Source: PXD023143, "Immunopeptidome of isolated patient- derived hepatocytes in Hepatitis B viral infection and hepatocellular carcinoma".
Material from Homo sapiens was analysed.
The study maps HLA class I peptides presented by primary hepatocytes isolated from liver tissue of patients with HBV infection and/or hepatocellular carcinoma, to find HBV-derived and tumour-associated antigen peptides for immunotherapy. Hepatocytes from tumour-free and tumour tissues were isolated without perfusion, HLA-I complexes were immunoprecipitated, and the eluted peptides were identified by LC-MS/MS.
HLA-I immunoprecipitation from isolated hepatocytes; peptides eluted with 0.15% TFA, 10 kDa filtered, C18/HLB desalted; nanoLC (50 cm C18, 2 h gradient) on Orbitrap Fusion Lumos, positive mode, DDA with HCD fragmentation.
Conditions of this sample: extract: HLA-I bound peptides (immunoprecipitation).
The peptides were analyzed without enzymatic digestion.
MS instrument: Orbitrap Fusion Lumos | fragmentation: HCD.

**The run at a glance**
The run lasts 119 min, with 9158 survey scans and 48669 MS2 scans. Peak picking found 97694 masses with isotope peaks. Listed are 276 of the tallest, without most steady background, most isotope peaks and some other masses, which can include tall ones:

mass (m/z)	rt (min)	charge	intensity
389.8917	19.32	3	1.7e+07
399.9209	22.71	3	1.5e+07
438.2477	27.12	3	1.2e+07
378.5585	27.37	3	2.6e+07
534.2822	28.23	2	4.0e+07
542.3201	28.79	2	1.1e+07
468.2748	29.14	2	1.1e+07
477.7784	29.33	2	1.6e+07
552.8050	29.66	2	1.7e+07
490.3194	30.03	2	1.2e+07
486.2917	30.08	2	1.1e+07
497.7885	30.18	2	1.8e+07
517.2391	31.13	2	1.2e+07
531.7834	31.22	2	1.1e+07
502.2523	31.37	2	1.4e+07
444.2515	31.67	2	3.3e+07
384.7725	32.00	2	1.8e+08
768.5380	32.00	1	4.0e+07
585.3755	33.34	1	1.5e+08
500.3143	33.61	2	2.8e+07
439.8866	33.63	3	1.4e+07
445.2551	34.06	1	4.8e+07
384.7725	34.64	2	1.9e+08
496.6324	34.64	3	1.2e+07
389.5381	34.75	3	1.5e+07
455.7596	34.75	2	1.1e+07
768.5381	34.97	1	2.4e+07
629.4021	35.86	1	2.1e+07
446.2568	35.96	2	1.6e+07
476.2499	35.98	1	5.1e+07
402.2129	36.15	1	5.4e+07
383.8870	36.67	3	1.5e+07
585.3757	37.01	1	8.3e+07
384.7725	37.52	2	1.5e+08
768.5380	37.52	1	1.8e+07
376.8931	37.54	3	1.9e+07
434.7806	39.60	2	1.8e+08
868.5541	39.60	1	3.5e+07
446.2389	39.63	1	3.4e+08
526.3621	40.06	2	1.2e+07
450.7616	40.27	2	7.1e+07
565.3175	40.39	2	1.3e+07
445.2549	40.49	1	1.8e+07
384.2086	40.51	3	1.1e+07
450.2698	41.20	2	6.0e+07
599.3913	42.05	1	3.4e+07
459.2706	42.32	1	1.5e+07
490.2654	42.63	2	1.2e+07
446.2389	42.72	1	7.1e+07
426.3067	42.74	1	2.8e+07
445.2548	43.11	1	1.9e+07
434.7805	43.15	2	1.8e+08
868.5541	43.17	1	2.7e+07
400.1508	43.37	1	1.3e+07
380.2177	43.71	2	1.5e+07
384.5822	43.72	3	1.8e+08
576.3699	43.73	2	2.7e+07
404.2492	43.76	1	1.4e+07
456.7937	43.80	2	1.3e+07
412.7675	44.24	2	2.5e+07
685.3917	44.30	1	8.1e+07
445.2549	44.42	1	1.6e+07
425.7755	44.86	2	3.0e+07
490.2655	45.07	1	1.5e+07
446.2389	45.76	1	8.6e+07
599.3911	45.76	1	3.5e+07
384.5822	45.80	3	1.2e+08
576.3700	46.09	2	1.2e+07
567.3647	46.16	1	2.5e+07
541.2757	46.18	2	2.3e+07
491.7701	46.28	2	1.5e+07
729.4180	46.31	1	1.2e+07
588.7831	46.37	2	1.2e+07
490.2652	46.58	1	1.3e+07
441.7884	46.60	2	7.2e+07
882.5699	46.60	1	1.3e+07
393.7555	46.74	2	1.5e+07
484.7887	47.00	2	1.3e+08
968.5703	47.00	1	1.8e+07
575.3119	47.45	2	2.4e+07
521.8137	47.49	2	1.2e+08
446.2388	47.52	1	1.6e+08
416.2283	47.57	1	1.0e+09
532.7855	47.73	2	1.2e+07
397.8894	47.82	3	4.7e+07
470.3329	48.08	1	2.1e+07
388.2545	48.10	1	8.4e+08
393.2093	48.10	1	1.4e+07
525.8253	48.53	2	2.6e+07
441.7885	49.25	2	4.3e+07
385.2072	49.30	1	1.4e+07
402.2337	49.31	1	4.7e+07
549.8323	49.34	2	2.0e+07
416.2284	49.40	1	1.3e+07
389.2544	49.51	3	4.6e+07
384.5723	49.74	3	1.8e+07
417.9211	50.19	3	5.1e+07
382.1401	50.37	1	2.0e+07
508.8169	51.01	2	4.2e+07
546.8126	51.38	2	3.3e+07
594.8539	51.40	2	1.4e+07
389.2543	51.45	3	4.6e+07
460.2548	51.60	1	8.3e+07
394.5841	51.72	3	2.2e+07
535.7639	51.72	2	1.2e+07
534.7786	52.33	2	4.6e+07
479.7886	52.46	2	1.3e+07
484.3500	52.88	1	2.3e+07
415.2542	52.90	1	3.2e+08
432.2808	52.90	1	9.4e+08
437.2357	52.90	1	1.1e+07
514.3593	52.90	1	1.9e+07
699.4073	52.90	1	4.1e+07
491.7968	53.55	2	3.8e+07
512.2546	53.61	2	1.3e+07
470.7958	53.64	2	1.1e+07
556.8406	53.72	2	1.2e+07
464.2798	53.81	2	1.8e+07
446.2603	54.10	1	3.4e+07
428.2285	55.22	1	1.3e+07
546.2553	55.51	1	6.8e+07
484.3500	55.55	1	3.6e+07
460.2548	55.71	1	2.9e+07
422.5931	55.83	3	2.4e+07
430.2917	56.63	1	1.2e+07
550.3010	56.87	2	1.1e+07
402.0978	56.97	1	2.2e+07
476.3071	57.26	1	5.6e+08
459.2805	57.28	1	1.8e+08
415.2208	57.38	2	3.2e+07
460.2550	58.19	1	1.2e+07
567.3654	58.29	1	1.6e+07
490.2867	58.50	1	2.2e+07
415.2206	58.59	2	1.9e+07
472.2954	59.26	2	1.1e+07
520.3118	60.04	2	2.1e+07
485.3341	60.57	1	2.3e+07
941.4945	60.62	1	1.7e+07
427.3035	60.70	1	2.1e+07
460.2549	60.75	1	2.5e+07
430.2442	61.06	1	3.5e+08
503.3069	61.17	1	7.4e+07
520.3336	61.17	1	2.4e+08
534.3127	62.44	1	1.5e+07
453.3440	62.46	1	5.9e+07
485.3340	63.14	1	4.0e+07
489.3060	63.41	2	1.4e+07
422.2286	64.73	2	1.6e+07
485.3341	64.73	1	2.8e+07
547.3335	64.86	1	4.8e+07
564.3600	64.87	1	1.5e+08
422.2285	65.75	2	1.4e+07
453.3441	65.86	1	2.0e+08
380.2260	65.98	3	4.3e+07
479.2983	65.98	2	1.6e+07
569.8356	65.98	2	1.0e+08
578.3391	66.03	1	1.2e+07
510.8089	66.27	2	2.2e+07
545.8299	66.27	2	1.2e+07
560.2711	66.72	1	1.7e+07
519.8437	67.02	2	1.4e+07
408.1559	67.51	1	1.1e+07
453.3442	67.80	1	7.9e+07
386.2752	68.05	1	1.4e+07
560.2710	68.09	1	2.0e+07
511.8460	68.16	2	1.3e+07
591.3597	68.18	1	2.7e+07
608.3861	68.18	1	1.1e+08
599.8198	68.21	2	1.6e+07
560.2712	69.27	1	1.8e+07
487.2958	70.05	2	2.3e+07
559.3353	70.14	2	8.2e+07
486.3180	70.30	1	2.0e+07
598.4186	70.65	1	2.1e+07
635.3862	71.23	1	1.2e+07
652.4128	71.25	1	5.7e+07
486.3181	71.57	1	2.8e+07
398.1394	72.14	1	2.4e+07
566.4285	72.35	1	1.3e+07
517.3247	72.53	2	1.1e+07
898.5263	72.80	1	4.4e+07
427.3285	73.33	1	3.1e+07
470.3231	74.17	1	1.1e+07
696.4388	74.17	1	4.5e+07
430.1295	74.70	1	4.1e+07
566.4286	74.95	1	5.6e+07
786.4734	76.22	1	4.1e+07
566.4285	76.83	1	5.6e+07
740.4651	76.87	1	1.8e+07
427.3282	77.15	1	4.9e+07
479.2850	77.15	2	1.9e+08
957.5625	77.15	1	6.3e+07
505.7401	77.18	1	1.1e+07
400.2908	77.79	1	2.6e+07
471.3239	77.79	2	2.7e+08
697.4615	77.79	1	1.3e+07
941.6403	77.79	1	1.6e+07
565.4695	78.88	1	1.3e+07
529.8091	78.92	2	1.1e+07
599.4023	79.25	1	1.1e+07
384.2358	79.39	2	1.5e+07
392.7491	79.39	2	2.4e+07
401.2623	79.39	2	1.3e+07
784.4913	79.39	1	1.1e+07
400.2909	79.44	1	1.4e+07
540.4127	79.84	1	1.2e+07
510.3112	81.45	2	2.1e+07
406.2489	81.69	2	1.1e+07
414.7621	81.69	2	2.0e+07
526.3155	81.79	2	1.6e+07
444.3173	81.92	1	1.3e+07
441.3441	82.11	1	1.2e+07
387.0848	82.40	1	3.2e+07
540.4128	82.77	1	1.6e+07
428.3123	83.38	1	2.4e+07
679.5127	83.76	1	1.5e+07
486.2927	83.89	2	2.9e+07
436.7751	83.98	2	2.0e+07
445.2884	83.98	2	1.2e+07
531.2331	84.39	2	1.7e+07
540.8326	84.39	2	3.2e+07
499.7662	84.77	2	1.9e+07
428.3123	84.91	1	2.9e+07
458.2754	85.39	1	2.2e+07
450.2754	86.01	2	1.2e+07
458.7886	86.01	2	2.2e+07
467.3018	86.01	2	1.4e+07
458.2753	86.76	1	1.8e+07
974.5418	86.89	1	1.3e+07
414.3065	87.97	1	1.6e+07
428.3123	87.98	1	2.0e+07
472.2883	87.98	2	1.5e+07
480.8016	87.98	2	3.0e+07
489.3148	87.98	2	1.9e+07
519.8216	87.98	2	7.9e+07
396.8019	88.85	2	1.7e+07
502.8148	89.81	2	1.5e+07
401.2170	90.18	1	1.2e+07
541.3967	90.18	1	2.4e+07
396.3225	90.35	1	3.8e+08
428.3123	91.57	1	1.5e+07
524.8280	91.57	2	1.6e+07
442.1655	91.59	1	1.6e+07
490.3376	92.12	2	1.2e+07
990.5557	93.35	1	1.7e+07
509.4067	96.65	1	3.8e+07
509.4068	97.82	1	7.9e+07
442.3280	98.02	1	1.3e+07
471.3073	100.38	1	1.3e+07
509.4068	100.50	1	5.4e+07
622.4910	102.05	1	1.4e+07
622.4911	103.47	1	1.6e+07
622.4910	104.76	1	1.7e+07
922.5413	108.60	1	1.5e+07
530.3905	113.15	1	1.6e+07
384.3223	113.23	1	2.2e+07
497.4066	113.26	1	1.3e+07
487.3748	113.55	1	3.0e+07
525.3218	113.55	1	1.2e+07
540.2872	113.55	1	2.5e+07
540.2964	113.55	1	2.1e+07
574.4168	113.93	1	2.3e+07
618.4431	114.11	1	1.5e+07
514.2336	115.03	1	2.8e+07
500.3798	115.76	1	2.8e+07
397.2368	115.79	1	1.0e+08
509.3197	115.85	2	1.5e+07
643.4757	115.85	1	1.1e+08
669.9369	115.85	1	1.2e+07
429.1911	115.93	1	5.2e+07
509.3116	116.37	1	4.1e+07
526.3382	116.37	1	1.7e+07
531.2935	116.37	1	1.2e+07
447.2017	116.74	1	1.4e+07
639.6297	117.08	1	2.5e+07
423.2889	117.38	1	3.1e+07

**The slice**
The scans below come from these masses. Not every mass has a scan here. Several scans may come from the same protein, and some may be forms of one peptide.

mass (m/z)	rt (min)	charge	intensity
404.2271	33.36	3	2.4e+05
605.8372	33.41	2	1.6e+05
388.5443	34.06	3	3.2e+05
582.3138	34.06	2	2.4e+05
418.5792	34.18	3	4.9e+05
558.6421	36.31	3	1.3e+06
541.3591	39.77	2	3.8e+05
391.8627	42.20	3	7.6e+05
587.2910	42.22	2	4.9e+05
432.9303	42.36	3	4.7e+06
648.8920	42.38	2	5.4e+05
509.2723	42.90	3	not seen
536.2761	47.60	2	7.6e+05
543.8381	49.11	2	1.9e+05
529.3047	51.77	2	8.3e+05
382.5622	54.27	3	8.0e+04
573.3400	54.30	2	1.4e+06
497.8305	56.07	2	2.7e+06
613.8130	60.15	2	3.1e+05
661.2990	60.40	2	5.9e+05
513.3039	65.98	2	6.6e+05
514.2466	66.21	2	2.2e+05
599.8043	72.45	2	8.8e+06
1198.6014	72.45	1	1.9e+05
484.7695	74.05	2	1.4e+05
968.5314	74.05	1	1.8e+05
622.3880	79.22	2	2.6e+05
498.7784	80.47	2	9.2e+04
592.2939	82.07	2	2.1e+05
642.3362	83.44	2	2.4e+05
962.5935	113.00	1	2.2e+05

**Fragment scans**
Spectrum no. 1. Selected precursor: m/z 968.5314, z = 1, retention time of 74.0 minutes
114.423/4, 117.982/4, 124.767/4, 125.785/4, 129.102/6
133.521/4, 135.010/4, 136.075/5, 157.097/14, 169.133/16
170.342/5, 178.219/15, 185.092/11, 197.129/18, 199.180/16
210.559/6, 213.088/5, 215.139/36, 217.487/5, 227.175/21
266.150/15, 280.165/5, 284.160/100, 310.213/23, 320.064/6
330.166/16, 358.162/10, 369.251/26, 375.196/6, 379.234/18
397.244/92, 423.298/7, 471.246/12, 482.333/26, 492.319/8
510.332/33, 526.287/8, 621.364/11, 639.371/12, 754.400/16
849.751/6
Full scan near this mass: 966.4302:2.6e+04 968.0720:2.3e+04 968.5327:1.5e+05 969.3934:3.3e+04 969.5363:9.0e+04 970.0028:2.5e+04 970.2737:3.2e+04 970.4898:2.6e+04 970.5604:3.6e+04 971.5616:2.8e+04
Peak identities: {"157.097": "a2", "185.092": "b2", "197.129": "y2-18", "199.180": "internal LL-28", "213.088": "internal DP", "215.139": "y2", "227.175": "internal LL", "284.160": "b3", "310.213": "internal PVL", "330.166": "y3", "358.162": "internal LED", "369.251": "a4", "379.234": "b4-18", "397.244": "b4", "423.298": "internal PVLL", "471.246": "internal LLED", "482.333": "a5", "492.319": "b5-18", "510.332": "b5", "621.364": "b6-18", "639.371": "b6", "754.400": "b7"}
Sequence: SPVLLEDPV
Confidence in the match: almost certain, 99%
Not ruled out: none found
From: Aldo-keto reductase family 1 member C2 (AKR1C2, P52895) (or a close relative)

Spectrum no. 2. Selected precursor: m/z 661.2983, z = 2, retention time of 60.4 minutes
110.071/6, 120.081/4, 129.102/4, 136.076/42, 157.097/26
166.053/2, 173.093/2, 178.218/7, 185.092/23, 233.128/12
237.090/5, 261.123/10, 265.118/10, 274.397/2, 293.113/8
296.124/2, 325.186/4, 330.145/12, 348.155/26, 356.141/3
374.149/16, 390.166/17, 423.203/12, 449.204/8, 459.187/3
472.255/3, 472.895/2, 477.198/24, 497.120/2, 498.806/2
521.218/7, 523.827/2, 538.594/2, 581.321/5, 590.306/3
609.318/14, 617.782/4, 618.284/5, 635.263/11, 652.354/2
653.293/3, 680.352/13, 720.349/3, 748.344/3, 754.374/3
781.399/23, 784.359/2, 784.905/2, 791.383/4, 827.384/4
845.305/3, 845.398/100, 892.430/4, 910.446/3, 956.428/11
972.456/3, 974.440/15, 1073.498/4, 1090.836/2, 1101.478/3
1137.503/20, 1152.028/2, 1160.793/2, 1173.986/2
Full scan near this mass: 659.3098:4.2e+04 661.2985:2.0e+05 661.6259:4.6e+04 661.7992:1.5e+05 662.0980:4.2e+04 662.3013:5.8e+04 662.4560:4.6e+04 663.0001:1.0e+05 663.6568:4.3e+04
Peak identities: {"110.071": "imm. H", "120.081": "imm. F", "136.076": "imm. Y", "157.097": "a2", "166.053": "y1", "173.093": "y2-64", "185.092": "b2", "233.128": "internal PY-28", "237.090": "y2", "261.123": "internal PY", "265.118": "internal YE-28", "293.113": "internal YE", "325.186": "internal PLN", "330.145": "b3-18", "348.155": "b3", "356.141": "y3-18", "374.149": "y3", "390.166": "internal PYE", "423.203": "y7(2+)", "449.204": "a4", "459.187": "b4-18", "472.255": "internal PLNF", "477.198": "b4", "521.218": "y4", "609.318": "internal PLNFH", "617.782": "y10(2+)", "618.284": "y10(2+)+i", "635.263": "y5", "680.352": "internal PLNFHA", "748.344": "y6", "781.399": "y7-64", "784.359": "b7-17", "845.398": "y7", "910.446": "y8-64", "956.428": "y8-18", "974.440": "y8", "1073.498": "y9-64", "1137.503": "y9"}
Sequence: SPYEPLNFHAM[Oxidation]
Confidence in the match: almost certain, 99%
Not ruled out: none found
From: Clusterin (CLU, P10909)

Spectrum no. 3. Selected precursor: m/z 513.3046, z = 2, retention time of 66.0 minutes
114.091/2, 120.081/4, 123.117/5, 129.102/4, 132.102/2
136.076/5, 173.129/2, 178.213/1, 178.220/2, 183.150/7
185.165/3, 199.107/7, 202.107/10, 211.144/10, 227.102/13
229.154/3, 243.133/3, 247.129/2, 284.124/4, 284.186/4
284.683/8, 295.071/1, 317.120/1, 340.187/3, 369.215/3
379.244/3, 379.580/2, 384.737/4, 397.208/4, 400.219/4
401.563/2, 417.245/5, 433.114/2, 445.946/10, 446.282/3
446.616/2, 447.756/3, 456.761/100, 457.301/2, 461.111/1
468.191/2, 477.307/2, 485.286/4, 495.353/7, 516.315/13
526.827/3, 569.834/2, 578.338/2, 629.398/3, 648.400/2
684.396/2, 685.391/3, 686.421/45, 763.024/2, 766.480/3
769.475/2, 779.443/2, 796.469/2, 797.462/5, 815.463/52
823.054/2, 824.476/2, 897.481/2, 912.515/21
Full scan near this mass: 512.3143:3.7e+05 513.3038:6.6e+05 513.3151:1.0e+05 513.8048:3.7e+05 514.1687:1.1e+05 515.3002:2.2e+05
Peak identities: {"183.150": "a2", "199.107": "internal PE-28", "211.144": "b2", "227.102": "internal PE", "243.133": "internal EI", "284.124": "internal PEG", "340.187": "b3", "369.215": "a4", "397.208": "b4", "400.219": "y3-17", "417.245": "y3", "447.756": "y8-18(2+)", "456.761": "y8(2+)", "516.315": "y4", "629.398": "y5", "686.421": "y6", "815.463": "y7", "912.515": "y8"}
Sequence: LPEGIVEIR
Confidence in the match: highly likely, 95%
Not ruled out: none found
From: Slit homolog 3 protein (SLIT3, O75094)

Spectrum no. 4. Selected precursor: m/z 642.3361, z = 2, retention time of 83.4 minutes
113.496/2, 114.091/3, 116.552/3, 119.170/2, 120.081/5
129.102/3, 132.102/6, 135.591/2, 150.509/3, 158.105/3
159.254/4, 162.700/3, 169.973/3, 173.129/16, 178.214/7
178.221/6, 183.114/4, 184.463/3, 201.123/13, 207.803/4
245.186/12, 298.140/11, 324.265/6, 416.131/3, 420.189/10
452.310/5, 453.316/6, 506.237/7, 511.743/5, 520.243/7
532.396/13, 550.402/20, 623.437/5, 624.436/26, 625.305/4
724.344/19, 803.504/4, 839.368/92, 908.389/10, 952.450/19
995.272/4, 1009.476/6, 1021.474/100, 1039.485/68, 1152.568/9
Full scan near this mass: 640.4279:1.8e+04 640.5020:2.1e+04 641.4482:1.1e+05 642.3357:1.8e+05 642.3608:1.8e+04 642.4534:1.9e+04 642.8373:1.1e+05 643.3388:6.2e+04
Peak identities: {"114.091": "y1-18", "120.081": "imm. F", "132.102": "y1", "173.129": "internal IS-28", "183.114": "internal IS-18", "201.123": "internal IS", "245.186": "y2", "420.189": "b7(2+)", "506.237": "b4", "520.243": "b9(2+)", "724.344": "b6", "839.368": "b7", "952.450": "b8", "1021.474": "b9-18", "1039.485": "b9", "1152.568": "b10"}
Sequence: YRADFADISIL
Confidence in the match: almost certain, 99%
Not ruled out: none found
From: Heme transporter HRG1 (SLC48A1, Q6P1K1)

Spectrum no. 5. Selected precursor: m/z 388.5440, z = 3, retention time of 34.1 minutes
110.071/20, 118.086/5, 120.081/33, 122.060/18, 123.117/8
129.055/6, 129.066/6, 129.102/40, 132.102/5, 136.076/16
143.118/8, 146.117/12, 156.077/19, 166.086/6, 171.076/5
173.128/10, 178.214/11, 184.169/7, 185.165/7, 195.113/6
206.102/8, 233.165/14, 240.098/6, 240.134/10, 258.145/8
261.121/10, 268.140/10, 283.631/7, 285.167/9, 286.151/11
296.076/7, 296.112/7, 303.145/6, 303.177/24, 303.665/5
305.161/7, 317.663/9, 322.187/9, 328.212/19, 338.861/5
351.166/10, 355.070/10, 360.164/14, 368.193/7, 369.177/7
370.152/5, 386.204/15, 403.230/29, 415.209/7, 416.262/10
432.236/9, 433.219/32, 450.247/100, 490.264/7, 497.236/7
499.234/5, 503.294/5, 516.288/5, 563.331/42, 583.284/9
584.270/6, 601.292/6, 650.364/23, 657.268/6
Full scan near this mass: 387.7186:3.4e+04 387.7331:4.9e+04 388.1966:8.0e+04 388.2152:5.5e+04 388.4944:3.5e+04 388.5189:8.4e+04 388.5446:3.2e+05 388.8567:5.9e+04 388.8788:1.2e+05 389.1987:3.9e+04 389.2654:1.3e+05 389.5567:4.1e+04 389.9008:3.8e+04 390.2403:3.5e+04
Peak identities: {"120.081": "imm. F", "166.086": "y1", "240.134": "b2-18", "258.145": "b2", "285.167": "internal QR", "305.161": "y2-17", "322.187": "y2", "368.193": "b3-18", "369.177": "b3-17", "386.204": "b3", "432.236": "y3-18", "433.219": "y3-17", "450.247": "y3", "497.236": "b4-17", "563.331": "y4", "583.284": "b5-18", "584.270": "b5-17", "601.292": "b5", "650.364": "y5"}
Sequence: KEQQSLQRF
Confidence in the match: almost certain, 99%
Not ruled out: none found
From: Transport and Golgi organization protein 1 homolog (MIA3, Q5JRA6)

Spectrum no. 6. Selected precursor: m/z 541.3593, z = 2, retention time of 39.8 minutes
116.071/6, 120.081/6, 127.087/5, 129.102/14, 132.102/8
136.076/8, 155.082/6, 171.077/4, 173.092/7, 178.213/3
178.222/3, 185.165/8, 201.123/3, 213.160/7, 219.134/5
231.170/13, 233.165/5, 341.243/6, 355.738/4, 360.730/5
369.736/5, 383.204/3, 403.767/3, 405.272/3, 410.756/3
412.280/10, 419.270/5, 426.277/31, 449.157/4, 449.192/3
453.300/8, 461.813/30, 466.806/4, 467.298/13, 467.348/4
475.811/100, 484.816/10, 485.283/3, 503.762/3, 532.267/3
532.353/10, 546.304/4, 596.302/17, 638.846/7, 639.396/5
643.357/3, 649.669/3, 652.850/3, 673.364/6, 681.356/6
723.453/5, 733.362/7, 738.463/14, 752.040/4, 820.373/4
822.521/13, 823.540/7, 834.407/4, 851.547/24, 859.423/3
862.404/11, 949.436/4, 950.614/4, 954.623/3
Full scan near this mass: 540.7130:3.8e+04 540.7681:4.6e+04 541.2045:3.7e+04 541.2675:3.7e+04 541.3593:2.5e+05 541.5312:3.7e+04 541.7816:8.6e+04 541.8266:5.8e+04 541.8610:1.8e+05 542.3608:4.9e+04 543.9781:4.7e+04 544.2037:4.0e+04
Peak identities: {"132.102": "y1", "213.160": "y2-18", "231.170": "y2", "360.730": "b6-18(2+)", "369.736": "b6(2+)", "383.204": "internal PRE", "426.277": "b7(2+)", "466.806": "b8-18(2+)", "467.298": "b8-17(2+)", "475.811": "b8(2+)", "532.353": "prec-18(2+)", "639.396": "b5", "723.453": "internal PREKVL", "738.463": "b6", "851.547": "b7", "950.614": "b8"}
Sequence: KPREKVLVI
Confidence in the match: almost certain, 98%
Not ruled out: none found
From: eEF1A lysine and N-terminal methyltransferase (METTL13, Q8N6R0)

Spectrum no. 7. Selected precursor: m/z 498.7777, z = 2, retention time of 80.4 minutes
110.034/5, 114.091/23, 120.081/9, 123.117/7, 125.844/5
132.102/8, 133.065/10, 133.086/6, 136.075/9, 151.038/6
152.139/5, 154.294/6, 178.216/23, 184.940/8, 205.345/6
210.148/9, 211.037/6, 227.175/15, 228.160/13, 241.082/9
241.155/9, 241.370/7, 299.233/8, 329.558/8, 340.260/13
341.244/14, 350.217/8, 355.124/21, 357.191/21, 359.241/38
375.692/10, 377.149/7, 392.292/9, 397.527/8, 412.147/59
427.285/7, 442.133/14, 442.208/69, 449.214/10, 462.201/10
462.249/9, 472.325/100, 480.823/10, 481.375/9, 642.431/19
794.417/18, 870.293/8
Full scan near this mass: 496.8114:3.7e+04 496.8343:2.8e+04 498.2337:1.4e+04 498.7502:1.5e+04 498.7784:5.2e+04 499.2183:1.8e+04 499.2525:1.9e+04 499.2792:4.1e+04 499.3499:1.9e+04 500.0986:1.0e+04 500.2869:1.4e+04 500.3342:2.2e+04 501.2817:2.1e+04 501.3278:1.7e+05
Peak identities: {"114.091": "y1-18", "132.102": "y1", "241.082": "b2", "355.124": "b3", "359.241": "y3", "412.147": "b4", "472.325": "y4", "642.431": "y6", "794.417": "b7"}
Sequence: [Gln->pyro-Glu]-QENGLLRAL
Confidence in the match: almost certain, 99%
Not ruled out: none found
From: TSC22 domain family protein 4 (TSC22D4, Q9Y3Q8)

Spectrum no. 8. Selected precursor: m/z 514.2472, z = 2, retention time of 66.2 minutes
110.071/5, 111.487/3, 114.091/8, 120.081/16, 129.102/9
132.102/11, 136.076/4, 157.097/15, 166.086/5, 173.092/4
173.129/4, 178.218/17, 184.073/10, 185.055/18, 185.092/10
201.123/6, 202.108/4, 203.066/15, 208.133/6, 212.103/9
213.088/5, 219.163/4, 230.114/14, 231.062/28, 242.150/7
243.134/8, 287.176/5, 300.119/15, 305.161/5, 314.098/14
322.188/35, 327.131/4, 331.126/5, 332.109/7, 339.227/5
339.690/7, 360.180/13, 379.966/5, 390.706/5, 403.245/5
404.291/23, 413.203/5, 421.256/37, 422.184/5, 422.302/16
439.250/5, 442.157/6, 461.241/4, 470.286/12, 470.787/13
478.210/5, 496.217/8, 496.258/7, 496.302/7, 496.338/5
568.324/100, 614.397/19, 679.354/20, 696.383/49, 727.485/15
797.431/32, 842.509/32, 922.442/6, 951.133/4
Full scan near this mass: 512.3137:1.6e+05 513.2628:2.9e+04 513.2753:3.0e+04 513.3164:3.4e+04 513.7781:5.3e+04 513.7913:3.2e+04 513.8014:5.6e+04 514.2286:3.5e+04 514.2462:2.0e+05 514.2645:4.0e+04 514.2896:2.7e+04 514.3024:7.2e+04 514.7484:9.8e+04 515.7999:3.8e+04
Peak identities: {"120.081": "imm. F", "166.086": "y1", "203.066": "a2", "212.103": "internal TQ-18", "230.114": "internal TQ", "231.062": "b2", "305.161": "y2-17", "314.098": "b3-18", "322.188": "y2", "332.109": "b3", "390.706": "y6-17(2+)", "403.245": "y3-18", "421.256": "y3", "442.157": "b4-18", "568.324": "y4", "679.354": "y5-17", "696.383": "y5", "797.431": "y6"}
Sequence: DDTQFVRF
Confidence in the match: almost certain, 99%
Not ruled out: none found
From: HLA class I histocompatibility antigen, A alpha chain (HLA-A, P04439) (or a close relative)

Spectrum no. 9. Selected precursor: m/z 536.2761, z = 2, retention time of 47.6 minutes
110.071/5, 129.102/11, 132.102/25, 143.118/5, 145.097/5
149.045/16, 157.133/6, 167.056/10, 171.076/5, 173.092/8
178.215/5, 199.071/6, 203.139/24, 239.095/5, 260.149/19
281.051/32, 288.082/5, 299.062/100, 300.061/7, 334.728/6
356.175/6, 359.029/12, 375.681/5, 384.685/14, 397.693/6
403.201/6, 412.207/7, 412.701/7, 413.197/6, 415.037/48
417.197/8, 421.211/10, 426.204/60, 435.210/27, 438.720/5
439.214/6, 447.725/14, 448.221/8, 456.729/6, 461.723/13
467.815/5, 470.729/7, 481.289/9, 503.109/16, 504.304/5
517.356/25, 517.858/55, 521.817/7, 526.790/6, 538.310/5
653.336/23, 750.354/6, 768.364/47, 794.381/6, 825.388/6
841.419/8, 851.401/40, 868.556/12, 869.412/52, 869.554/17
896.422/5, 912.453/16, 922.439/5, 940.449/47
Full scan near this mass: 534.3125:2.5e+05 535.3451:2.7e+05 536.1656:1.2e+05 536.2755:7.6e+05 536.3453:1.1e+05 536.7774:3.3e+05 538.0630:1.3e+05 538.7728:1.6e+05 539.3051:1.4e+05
Peak identities: {"132.102": "y1", "145.097": "internal TA-28", "173.092": "internal TA", "203.139": "y2", "288.082": "internal GDD", "375.681": "b8-18(2+)", "384.685": "b8(2+)", "426.204": "b9-18(2+)", "435.210": "b9(2+)", "461.723": "b10-18(2+)", "470.729": "b10(2+)", "481.289": "b5", "538.310": "b6", "653.336": "b7", "750.354": "b8-18", "768.364": "b8", "841.419": "a9", "851.401": "b9-18", "869.412": "b9", "912.453": "a10", "922.439": "b10-18", "940.449": "b10"}
Sequence: GPRGLGDDTAL
Confidence in the match: almost certain, 99%
Not ruled out: none found
From: Vitelline membrane outer layer protein 1 homolog (VMO1, Q7Z5L0)

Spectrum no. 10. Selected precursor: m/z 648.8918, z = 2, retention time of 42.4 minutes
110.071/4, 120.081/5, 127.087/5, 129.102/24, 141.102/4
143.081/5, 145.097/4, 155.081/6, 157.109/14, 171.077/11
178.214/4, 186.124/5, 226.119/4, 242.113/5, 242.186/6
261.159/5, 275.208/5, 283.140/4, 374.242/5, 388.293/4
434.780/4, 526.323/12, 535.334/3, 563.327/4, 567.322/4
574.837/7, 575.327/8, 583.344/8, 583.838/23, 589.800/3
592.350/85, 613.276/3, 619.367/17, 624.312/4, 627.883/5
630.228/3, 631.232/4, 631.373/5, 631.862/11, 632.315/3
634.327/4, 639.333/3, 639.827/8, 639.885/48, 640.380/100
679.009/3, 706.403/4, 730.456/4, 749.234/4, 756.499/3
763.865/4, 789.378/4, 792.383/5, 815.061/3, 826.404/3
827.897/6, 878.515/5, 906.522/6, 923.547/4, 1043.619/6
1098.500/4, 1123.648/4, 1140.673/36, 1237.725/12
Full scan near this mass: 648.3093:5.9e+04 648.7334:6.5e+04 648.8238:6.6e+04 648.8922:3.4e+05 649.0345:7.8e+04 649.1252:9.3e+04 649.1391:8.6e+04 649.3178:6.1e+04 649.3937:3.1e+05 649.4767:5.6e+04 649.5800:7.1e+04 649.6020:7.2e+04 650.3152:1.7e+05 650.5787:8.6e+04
Peak identities: {"374.242": "y3", "526.323": "b9(2+)", "567.322": "b5", "574.837": "b10-17(2+)", "583.344": "b10(2+)", "639.885": "prec-18(2+)", "640.380": "prec-17(2+)", "706.403": "b6-17", "730.456": "y6", "906.522": "b8-17", "923.547": "b8", "1043.619": "y9", "1123.648": "y10-17", "1140.673": "y10"}
Sequence: RPALERSLKNL
Confidence in the match: almost certain, 99%
Not ruled out: none found
From: Aldo-keto reductase family 1 member C2 (AKR1C2, P52895) (or a close relative)

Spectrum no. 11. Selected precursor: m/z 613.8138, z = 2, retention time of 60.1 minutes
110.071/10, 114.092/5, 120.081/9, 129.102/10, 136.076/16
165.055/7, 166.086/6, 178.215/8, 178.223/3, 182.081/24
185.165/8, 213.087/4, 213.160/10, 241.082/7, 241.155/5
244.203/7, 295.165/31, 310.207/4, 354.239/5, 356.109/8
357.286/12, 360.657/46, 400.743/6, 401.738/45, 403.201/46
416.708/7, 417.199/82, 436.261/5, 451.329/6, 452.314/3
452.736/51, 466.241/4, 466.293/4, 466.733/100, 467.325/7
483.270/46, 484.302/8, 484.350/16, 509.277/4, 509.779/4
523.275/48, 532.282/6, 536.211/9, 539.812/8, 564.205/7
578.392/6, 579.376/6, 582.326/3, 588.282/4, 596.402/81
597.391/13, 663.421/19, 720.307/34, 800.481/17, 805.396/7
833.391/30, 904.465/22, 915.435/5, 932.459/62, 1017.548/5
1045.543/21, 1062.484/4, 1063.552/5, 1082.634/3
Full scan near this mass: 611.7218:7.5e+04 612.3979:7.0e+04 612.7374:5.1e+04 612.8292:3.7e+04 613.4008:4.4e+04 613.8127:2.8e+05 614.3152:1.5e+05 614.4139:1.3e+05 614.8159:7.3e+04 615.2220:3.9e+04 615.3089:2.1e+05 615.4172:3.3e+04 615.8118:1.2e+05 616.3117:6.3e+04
Peak identities: {"110.071": "imm. H", "136.076": "imm. Y", "182.081": "y1", "185.165": "internal IV-28", "213.087": "a2", "213.160": "internal IV", "241.082": "b2", "295.165": "y2", "356.109": "b3", "360.657": "b6(2+)", "400.743": "y6(2+)", "417.199": "b7(2+)", "436.261": "y7(2+)", "466.733": "b8(2+)", "523.275": "b9(2+)", "536.211": "a5", "564.205": "b5", "663.421": "y5", "720.307": "b6", "800.481": "y6", "805.396": "a7", "833.391": "b7", "904.465": "a8", "915.435": "b8-17", "932.459": "b8", "1017.548": "a9", "1045.543": "b9"}
Sequence: [Gln->pyro-Glu]-QEDAHRIVLY
Confidence in the match: almost certain, 99%
Not ruled out: none found
From: Patatin-like phospholipase domain-containing protein 6 (PNPLA6, Q8IY17)

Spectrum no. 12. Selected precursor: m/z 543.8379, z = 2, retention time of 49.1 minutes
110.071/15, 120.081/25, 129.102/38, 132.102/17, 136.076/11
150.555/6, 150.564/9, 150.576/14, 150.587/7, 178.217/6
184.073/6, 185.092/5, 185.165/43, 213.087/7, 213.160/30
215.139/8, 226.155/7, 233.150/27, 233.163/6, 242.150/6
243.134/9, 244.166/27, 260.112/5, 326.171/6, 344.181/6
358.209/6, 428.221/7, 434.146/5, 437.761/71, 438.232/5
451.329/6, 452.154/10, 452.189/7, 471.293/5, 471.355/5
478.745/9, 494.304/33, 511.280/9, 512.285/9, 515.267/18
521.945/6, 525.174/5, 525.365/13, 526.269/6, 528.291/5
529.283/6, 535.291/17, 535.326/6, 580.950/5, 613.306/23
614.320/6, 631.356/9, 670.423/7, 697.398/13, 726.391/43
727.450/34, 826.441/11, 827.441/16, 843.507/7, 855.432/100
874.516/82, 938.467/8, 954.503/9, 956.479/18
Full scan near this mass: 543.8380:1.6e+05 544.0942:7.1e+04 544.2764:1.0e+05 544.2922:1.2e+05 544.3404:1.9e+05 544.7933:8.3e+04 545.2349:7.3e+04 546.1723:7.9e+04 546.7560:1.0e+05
Peak identities: {"120.081": "imm. F", "129.102": "y1-18", "185.165": "a2", "213.160": "b2", "226.155": "y2-18", "244.166": "y2", "358.209": "y3", "437.761": "y8(2+)", "471.293": "y4", "494.304": "y9(2+)", "535.326": "prec-17(2+)", "670.423": "y6", "727.450": "y7", "843.507": "b8", "874.516": "y8"}
Sequence: VLFGKALNPK
Confidence in the match: almost certain, 99%
Not ruled out: none found
From: ATP-binding cassette sub-family C member 3 (ABCC3, O15438)

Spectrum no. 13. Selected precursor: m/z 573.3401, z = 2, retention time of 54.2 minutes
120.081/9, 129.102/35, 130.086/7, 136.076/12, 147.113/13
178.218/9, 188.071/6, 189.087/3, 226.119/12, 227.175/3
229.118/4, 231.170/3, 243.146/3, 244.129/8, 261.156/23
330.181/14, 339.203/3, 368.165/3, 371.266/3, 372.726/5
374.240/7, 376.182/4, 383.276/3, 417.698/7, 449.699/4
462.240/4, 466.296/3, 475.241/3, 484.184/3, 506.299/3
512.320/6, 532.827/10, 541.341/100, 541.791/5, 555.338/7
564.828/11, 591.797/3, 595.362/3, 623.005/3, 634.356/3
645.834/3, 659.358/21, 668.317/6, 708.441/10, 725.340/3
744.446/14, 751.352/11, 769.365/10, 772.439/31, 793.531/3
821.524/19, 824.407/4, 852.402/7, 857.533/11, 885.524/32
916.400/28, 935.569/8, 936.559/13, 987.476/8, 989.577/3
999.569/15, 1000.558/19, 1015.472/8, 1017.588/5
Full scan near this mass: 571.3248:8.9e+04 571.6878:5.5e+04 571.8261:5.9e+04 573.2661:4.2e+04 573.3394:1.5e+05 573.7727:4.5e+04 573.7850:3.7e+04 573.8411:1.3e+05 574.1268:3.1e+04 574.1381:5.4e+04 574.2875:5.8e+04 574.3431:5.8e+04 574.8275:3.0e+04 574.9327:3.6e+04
Peak identities: {"129.102": "y1-18", "130.086": "y1-17", "147.113": "y1", "243.146": "y2-18", "244.129": "y2-17", "261.156": "y2", "330.181": "b5(2+)", "374.240": "y3", "383.276": "b3", "512.320": "b4", "541.341": "prec-64(2+)", "564.828": "prec-17(2+)", "634.356": "y5", "659.358": "b5", "708.441": "b6-64", "744.446": "a6", "772.439": "b6", "821.524": "b7-64", "857.533": "a7", "885.524": "b7", "935.569": "b8-64", "989.577": "y8", "999.569": "b8"}
Sequence: RLLEM[Oxidation]ILNK
Confidence in the match: almost certain, 99%
Not ruled out: none found
From: Aldo-keto reductase family 1 member C2 (AKR1C2, P52895)
Another precursor seems to contribute: YRNAYTM[Oxidation]VL [z=2] - y2 231.170, b5 668.317, b6 769.365, b7 916.400, b8 1015.472

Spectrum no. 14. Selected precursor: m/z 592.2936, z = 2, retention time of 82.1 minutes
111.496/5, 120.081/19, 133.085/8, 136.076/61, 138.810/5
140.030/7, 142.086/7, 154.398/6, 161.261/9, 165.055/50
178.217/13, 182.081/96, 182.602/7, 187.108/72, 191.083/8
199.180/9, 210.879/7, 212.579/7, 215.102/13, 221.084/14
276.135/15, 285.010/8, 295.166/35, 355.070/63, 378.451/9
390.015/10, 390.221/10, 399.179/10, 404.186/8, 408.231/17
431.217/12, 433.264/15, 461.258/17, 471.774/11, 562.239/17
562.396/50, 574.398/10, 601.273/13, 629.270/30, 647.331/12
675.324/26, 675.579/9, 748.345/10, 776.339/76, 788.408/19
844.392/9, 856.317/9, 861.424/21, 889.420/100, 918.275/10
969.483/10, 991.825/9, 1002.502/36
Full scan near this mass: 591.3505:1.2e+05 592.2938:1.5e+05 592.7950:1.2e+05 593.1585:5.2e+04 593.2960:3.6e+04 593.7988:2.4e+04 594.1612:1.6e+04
Peak identities: {"120.081": "imm. F", "136.076": "imm. Y", "182.081": "y1", "187.108": "a2", "215.102": "b2", "295.166": "y2", "399.179": "internal NHF", "562.239": "internal YNHF", "601.273": "a5", "629.270": "b5", "748.345": "a6", "776.339": "b6", "861.424": "a7", "889.420": "b7", "969.483": "y7", "1002.502": "b8"}
Sequence: DVYNHFLLY
Confidence in the match: almost certain, 99%
Not ruled out: none found
From: Transcription elongation factor SPT6 (SUPT6H, Q7KZ85)

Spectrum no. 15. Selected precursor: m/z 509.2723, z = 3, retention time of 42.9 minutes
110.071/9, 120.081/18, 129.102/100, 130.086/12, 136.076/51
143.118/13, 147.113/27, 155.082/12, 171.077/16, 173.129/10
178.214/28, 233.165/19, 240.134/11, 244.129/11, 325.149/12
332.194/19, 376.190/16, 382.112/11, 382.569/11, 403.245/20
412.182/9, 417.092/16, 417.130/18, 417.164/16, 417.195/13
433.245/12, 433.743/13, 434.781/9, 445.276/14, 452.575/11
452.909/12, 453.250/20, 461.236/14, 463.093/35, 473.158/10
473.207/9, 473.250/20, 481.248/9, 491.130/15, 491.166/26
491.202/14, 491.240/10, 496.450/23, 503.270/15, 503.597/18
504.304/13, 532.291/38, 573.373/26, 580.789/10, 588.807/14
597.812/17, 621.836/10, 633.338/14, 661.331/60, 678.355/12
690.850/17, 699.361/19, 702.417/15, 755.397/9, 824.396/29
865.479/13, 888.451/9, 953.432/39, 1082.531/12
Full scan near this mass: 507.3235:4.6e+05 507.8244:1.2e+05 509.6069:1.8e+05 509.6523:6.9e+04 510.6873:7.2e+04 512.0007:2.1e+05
Peak identities: {"120.081": "b2-17(2+)", "129.102": "y1-18", "130.086": "y1-17", "136.076": "imm. Y", "147.113": "y1", "244.129": "y2-17", "332.194": "y3", "376.190": "internal VFE", "403.245": "b3", "433.245": "y7(2+)", "433.743": "y7(2+)+i", "445.276": "y4", "503.270": "prec-18(3+)", "503.597": "prec-17(3+)", "532.291": "b4", "573.373": "y5", "588.807": "b9-18(2+)", "597.812": "b9(2+)", "633.338": "b10(2+)", "661.331": "b5", "702.417": "y6", "824.396": "b6", "865.479": "y7", "953.432": "b7"}
Sequence: RVFEEYEKIANK
Confidence in the match: almost certain, 99%
Not ruled out: none found
From: Annexin A8 (ANXA8, P13928) (or a close relative)

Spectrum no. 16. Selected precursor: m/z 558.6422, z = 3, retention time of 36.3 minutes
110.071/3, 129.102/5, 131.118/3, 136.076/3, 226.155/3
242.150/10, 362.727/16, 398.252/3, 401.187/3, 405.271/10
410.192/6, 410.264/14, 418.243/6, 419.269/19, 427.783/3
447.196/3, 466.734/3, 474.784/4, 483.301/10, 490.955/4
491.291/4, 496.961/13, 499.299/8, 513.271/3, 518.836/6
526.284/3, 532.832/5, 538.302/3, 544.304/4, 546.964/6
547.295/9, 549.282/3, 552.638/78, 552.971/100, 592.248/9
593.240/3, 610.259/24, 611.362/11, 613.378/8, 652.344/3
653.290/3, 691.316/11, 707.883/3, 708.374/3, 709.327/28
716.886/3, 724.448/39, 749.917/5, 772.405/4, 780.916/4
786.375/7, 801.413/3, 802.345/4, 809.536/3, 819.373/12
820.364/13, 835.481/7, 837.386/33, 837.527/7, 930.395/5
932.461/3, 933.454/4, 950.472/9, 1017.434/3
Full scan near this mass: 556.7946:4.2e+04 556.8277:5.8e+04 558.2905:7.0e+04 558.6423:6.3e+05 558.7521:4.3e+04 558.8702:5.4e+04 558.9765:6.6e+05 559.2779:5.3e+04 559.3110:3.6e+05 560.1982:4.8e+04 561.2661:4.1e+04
Peak identities: nothing assigned
Sequence: no peptide assigned

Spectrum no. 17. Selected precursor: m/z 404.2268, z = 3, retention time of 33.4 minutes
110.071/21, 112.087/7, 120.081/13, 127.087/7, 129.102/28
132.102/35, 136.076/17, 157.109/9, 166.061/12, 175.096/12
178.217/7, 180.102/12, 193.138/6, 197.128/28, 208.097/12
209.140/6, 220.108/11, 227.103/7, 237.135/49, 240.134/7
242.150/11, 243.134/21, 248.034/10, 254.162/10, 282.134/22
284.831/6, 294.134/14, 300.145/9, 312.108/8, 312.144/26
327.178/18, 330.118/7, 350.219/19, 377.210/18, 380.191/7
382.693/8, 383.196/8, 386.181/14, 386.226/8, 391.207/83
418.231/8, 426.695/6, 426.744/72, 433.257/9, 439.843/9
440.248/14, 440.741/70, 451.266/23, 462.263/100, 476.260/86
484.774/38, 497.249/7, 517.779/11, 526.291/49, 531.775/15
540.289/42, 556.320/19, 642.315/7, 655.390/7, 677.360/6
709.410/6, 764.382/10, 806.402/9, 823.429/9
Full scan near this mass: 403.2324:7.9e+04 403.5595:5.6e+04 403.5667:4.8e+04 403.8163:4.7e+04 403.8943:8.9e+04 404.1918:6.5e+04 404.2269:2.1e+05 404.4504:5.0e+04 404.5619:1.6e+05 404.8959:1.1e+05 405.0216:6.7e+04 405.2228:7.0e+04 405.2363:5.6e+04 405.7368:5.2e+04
Peak identities: {"112.087": "imm. R-17", "132.102": "y1", "237.135": "b2-17", "242.150": "y2-18", "243.134": "y2-17", "254.162": "b2", "327.178": "b5(2+)", "382.693": "b6-17(2+)", "391.207": "b6(2+)", "440.741": "b7(2+)", "476.260": "b8(2+)", "497.249": "b4", "531.775": "b9-17(2+)", "540.289": "b9(2+)", "764.382": "b6-17"}
Sequence: RPNERQVAQL
Confidence in the match: almost certain, 98%
Not ruled out: none found
From: Neutrophil cytosol factor 2 (NCF2, P19878)

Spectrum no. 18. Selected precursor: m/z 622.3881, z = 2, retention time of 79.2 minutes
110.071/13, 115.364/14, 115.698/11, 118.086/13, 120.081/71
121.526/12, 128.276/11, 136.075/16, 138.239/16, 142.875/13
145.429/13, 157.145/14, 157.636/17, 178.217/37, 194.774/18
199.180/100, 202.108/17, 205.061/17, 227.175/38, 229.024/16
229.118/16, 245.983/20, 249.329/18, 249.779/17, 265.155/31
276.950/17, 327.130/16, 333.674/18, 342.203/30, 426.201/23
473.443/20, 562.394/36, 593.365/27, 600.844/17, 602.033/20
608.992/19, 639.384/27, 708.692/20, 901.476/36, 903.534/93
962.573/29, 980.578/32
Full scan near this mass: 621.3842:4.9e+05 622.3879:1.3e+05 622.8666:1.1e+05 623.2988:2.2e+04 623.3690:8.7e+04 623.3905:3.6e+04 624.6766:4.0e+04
Peak identities: nothing assigned
Sequence: no reliable match

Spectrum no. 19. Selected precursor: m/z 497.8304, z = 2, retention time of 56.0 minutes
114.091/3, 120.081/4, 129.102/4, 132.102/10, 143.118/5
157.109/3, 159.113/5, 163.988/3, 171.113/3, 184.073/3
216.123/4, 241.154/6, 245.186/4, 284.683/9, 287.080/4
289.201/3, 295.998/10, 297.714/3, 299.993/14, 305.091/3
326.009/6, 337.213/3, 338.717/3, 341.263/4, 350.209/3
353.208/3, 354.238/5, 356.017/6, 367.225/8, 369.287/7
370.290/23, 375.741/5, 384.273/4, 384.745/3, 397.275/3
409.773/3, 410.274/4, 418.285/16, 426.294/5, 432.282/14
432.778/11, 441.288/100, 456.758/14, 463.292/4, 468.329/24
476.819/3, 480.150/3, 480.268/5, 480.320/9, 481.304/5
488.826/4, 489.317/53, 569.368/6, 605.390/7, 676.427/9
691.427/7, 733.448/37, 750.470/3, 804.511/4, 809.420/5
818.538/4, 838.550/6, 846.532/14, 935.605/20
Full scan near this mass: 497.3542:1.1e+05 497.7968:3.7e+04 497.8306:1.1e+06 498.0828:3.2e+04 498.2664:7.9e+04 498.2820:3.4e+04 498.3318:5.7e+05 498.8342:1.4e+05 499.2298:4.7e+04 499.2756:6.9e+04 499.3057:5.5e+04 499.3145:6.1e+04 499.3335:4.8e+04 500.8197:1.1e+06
Peak identities: nothing assigned
Sequence: not identified

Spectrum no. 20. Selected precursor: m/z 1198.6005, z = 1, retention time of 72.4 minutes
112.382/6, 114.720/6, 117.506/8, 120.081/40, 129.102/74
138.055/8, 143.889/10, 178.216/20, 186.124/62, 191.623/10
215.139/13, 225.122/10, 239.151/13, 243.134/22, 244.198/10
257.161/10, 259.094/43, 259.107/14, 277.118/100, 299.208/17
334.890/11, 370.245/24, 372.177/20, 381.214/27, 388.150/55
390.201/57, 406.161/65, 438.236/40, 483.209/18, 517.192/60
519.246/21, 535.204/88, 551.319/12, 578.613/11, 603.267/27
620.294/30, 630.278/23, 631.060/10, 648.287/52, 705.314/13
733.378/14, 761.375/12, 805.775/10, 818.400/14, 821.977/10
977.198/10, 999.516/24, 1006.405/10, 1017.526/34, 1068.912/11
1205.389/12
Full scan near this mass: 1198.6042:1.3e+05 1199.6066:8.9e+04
Peak identities: {"120.081": "imm. F", "257.161": "internal GKA", "259.094": "b2", "299.208": "internal LGK", "370.245": "internal LGKA", "381.214": "y3", "390.201": "internal FEL", "406.161": "b3", "438.236": "y4", "519.246": "internal EFEL", "535.204": "b4", "551.319": "y5", "620.294": "a5", "630.278": "b5-18", "648.287": "b5", "733.378": "a6", "761.375": "b6", "818.400": "b7", "999.516": "b9-18", "1017.526": "b9"}
Sequence: EEFELLGKAY
Confidence in the match: almost certain, 99%
Not ruled out: none found
From: Eukaryotic translation initiation factor 3 subunit C-like protein (EIF3CL, B5ME19) (or a close relative)

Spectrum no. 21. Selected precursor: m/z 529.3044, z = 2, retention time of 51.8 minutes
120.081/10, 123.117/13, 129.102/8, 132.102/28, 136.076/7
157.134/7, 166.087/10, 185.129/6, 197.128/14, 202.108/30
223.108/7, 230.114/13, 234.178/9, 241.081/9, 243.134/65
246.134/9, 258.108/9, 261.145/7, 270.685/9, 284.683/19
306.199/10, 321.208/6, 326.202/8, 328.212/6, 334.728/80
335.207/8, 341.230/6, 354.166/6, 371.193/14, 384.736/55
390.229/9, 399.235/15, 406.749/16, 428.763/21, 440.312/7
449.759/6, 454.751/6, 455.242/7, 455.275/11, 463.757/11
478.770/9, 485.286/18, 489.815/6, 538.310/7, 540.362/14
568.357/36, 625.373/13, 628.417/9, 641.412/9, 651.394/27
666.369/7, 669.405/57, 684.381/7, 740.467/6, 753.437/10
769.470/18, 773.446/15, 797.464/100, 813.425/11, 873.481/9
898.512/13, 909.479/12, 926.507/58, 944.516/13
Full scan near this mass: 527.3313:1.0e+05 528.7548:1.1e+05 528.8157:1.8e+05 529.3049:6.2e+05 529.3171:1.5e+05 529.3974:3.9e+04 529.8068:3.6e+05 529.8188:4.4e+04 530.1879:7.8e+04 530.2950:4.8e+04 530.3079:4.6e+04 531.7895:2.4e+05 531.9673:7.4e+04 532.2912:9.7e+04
Peak identities: {"132.102": "y1", "230.114": "internal QE-28", "243.134": "y2-18", "258.108": "internal QE", "261.145": "y2", "326.202": "b6-18(2+)", "335.207": "b6(2+)", "371.193": "y3-18", "390.229": "b7-18(2+)", "399.235": "b7(2+)", "454.751": "b8-18(2+)", "455.242": "b8-17(2+)", "463.757": "b8(2+)", "538.310": "b5-18", "641.412": "a6", "651.394": "b6-18", "669.405": "b6", "769.470": "a7", "797.464": "b7", "898.512": "a8", "909.479": "b8-17", "926.507": "b8"}
Sequence: KARAELQEL
Confidence in the match: about even, 60%
Not ruled out: none found
From: Lysine-specific demethylase 5D (KDM5D, Q9BY66), if the peptide is right

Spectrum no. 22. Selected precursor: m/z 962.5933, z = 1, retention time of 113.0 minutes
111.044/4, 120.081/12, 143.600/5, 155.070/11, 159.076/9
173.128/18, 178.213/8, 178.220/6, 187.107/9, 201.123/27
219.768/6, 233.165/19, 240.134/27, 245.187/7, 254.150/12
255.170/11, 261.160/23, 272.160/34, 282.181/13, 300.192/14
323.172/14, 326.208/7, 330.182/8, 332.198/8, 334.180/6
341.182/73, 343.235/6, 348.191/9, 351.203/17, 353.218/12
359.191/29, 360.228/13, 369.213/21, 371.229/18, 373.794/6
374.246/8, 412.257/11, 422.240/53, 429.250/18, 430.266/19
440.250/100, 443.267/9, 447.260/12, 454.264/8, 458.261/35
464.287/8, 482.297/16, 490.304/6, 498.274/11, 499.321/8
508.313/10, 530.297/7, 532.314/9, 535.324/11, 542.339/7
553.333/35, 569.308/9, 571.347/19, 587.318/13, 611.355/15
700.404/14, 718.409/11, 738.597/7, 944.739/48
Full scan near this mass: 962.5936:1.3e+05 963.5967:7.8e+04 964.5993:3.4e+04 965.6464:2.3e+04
Peak identities: {"120.081": "imm. F", "173.128": "a2", "201.123": "b2", "245.187": "y2", "272.160": "b3", "282.181": "internal SVI-18", "300.192": "internal SVI", "341.182": "b4-18", "359.191": "b4", "360.228": "internal VIF", "371.229": "internal LASV", "374.246": "y3-18", "430.266": "a5", "440.250": "b5-18", "447.260": "internal SVIF", "458.261": "b5", "553.333": "b6-18", "571.347": "b6", "700.404": "b7-18", "718.409": "b7"}
Sequence: SLASVIFLL
Confidence in the match: almost certain, 99%
Not ruled out: none found
From: 7-dehydrocholesterol reductase (DHCR7, Q9UBM7)

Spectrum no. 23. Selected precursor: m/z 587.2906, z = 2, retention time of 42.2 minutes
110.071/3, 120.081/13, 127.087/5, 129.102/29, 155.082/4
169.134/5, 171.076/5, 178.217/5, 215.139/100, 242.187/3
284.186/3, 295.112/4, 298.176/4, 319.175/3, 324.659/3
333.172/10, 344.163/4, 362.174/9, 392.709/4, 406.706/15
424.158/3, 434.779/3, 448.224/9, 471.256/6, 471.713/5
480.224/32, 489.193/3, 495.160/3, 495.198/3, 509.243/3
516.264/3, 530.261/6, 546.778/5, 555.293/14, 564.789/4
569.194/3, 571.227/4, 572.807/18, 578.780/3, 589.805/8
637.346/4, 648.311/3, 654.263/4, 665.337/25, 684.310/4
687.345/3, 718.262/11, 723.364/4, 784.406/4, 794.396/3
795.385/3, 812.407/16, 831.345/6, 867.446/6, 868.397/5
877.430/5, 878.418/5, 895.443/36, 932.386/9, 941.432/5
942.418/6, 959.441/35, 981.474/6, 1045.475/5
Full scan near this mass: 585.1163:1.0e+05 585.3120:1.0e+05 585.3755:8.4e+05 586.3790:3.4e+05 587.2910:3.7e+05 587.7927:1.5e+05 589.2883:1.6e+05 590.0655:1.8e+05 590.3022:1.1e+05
Peak identities: {"110.071": "imm. H", "120.081": "imm. F", "215.139": "y2", "242.187": "b2", "295.112": "internal FM[Oxidation]", "298.176": "y3-64", "324.659": "b6-17(2+)", "333.172": "b6(2+)", "344.163": "y3-18", "362.174": "y3", "406.706": "b7(2+)", "424.158": "internal NDGH", "471.256": "b4", "471.713": "b8-17(2+)", "480.224": "b8(2+)", "489.193": "internal GHFM[Oxidation]", "509.243": "y4", "555.293": "prec-64(2+)", "578.780": "prec-17(2+)", "637.346": "a6", "648.311": "b6-17", "665.337": "b6", "784.406": "a7", "794.396": "b7-18", "795.385": "b7-17", "812.407": "b7", "868.397": "y8-64", "895.443": "b8-64", "932.386": "y8", "941.432": "b8-18", "942.418": "b8-17", "959.441": "b8", "981.474": "y9-64", "1045.475": "y9"}
Sequence: KLNDGHFM[Oxidation]PV
Confidence in the match: almost certain, 99%
Not ruled out: none found
From: Aldo-keto reductase family 1 member C2 (AKR1C2, P52895) (or a close relative)

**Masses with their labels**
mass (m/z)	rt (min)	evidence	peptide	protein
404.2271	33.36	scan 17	RPNERQVAQL	NCF2
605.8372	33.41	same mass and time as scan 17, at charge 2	RPNERQVAQL	NCF2
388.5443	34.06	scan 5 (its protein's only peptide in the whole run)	KEQQSLQRF	MIA3 (rests on one peptide)
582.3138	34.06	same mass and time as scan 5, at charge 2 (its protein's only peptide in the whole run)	KEQQSLQRF	MIA3 (rests on one peptide)
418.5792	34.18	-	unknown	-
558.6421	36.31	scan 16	unknown	-
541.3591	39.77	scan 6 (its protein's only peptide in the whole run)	KPREKVLVI	METTL13 (rests on one peptide)
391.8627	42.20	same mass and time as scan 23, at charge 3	KLNDGHFM[Oxidation]PV	AKR1C2 (or a close relative)
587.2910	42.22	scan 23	KLNDGHFM[Oxidation]PV	AKR1C2 (or a close relative)
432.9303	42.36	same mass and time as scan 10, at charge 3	RPALERSLKNL	AKR1C2 (or a close relative)
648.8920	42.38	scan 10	RPALERSLKNL	AKR1C2 (or a close relative)
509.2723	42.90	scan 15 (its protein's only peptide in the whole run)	RVFEEYEKIANK	ANXA8 (or a close relative) (rests on one peptide)
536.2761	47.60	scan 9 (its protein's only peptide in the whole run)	GPRGLGDDTAL	VMO1 (rests on one peptide)
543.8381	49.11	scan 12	VLFGKALNPK	ABCC3
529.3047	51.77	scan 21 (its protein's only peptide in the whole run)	KARAELQEL (uncertain)	KDM5D, if the peptide is right (rests on one peptide)
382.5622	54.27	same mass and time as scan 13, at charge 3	RLLEM[Oxidation]ILNK	AKR1C2
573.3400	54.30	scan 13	RLLEM[Oxidation]ILNK	AKR1C2
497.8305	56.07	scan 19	unknown	-
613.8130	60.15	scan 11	[Gln->pyro-Glu]-QEDAHRIVLY	PNPLA6
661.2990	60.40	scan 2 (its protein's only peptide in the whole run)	SPYEPLNFHAM[Oxidation]	CLU (rests on one peptide)
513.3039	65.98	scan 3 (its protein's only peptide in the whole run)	LPEGIVEIR	SLIT3 (rests on one peptide)
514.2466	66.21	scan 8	DDTQFVRF	HLA-A (or a close relative)
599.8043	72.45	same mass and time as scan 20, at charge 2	EEFELLGKAY	EIF3CL (or a close relative)
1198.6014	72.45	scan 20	EEFELLGKAY	EIF3CL (or a close relative)
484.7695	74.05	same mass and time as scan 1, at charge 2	SPVLLEDPV	AKR1C2 (or a close relative)
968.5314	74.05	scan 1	SPVLLEDPV	AKR1C2 (or a close relative)
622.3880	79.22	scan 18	unknown	-
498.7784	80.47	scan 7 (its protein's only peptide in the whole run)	[Gln->pyro-Glu]-QENGLLRAL	TSC22D4 (rests on one peptide)
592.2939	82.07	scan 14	DVYNHFLLY	SUPT6H
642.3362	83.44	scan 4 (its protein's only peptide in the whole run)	YRADFADISIL	SLC48A1 (rests on one peptide)
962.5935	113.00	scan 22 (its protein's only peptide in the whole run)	SLASVIFLL	DHCR7 (rests on one peptide)

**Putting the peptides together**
- Scans 1, 10, 13 and 23: 4 peptides of Aldo-keto reductase family 1 member C2 (AKR1C2, P52895). These scans cover residues 9-18, 96-106, 171-179 and 232-240 of its 323 residues. 3 of the peptides could also come from a close relative.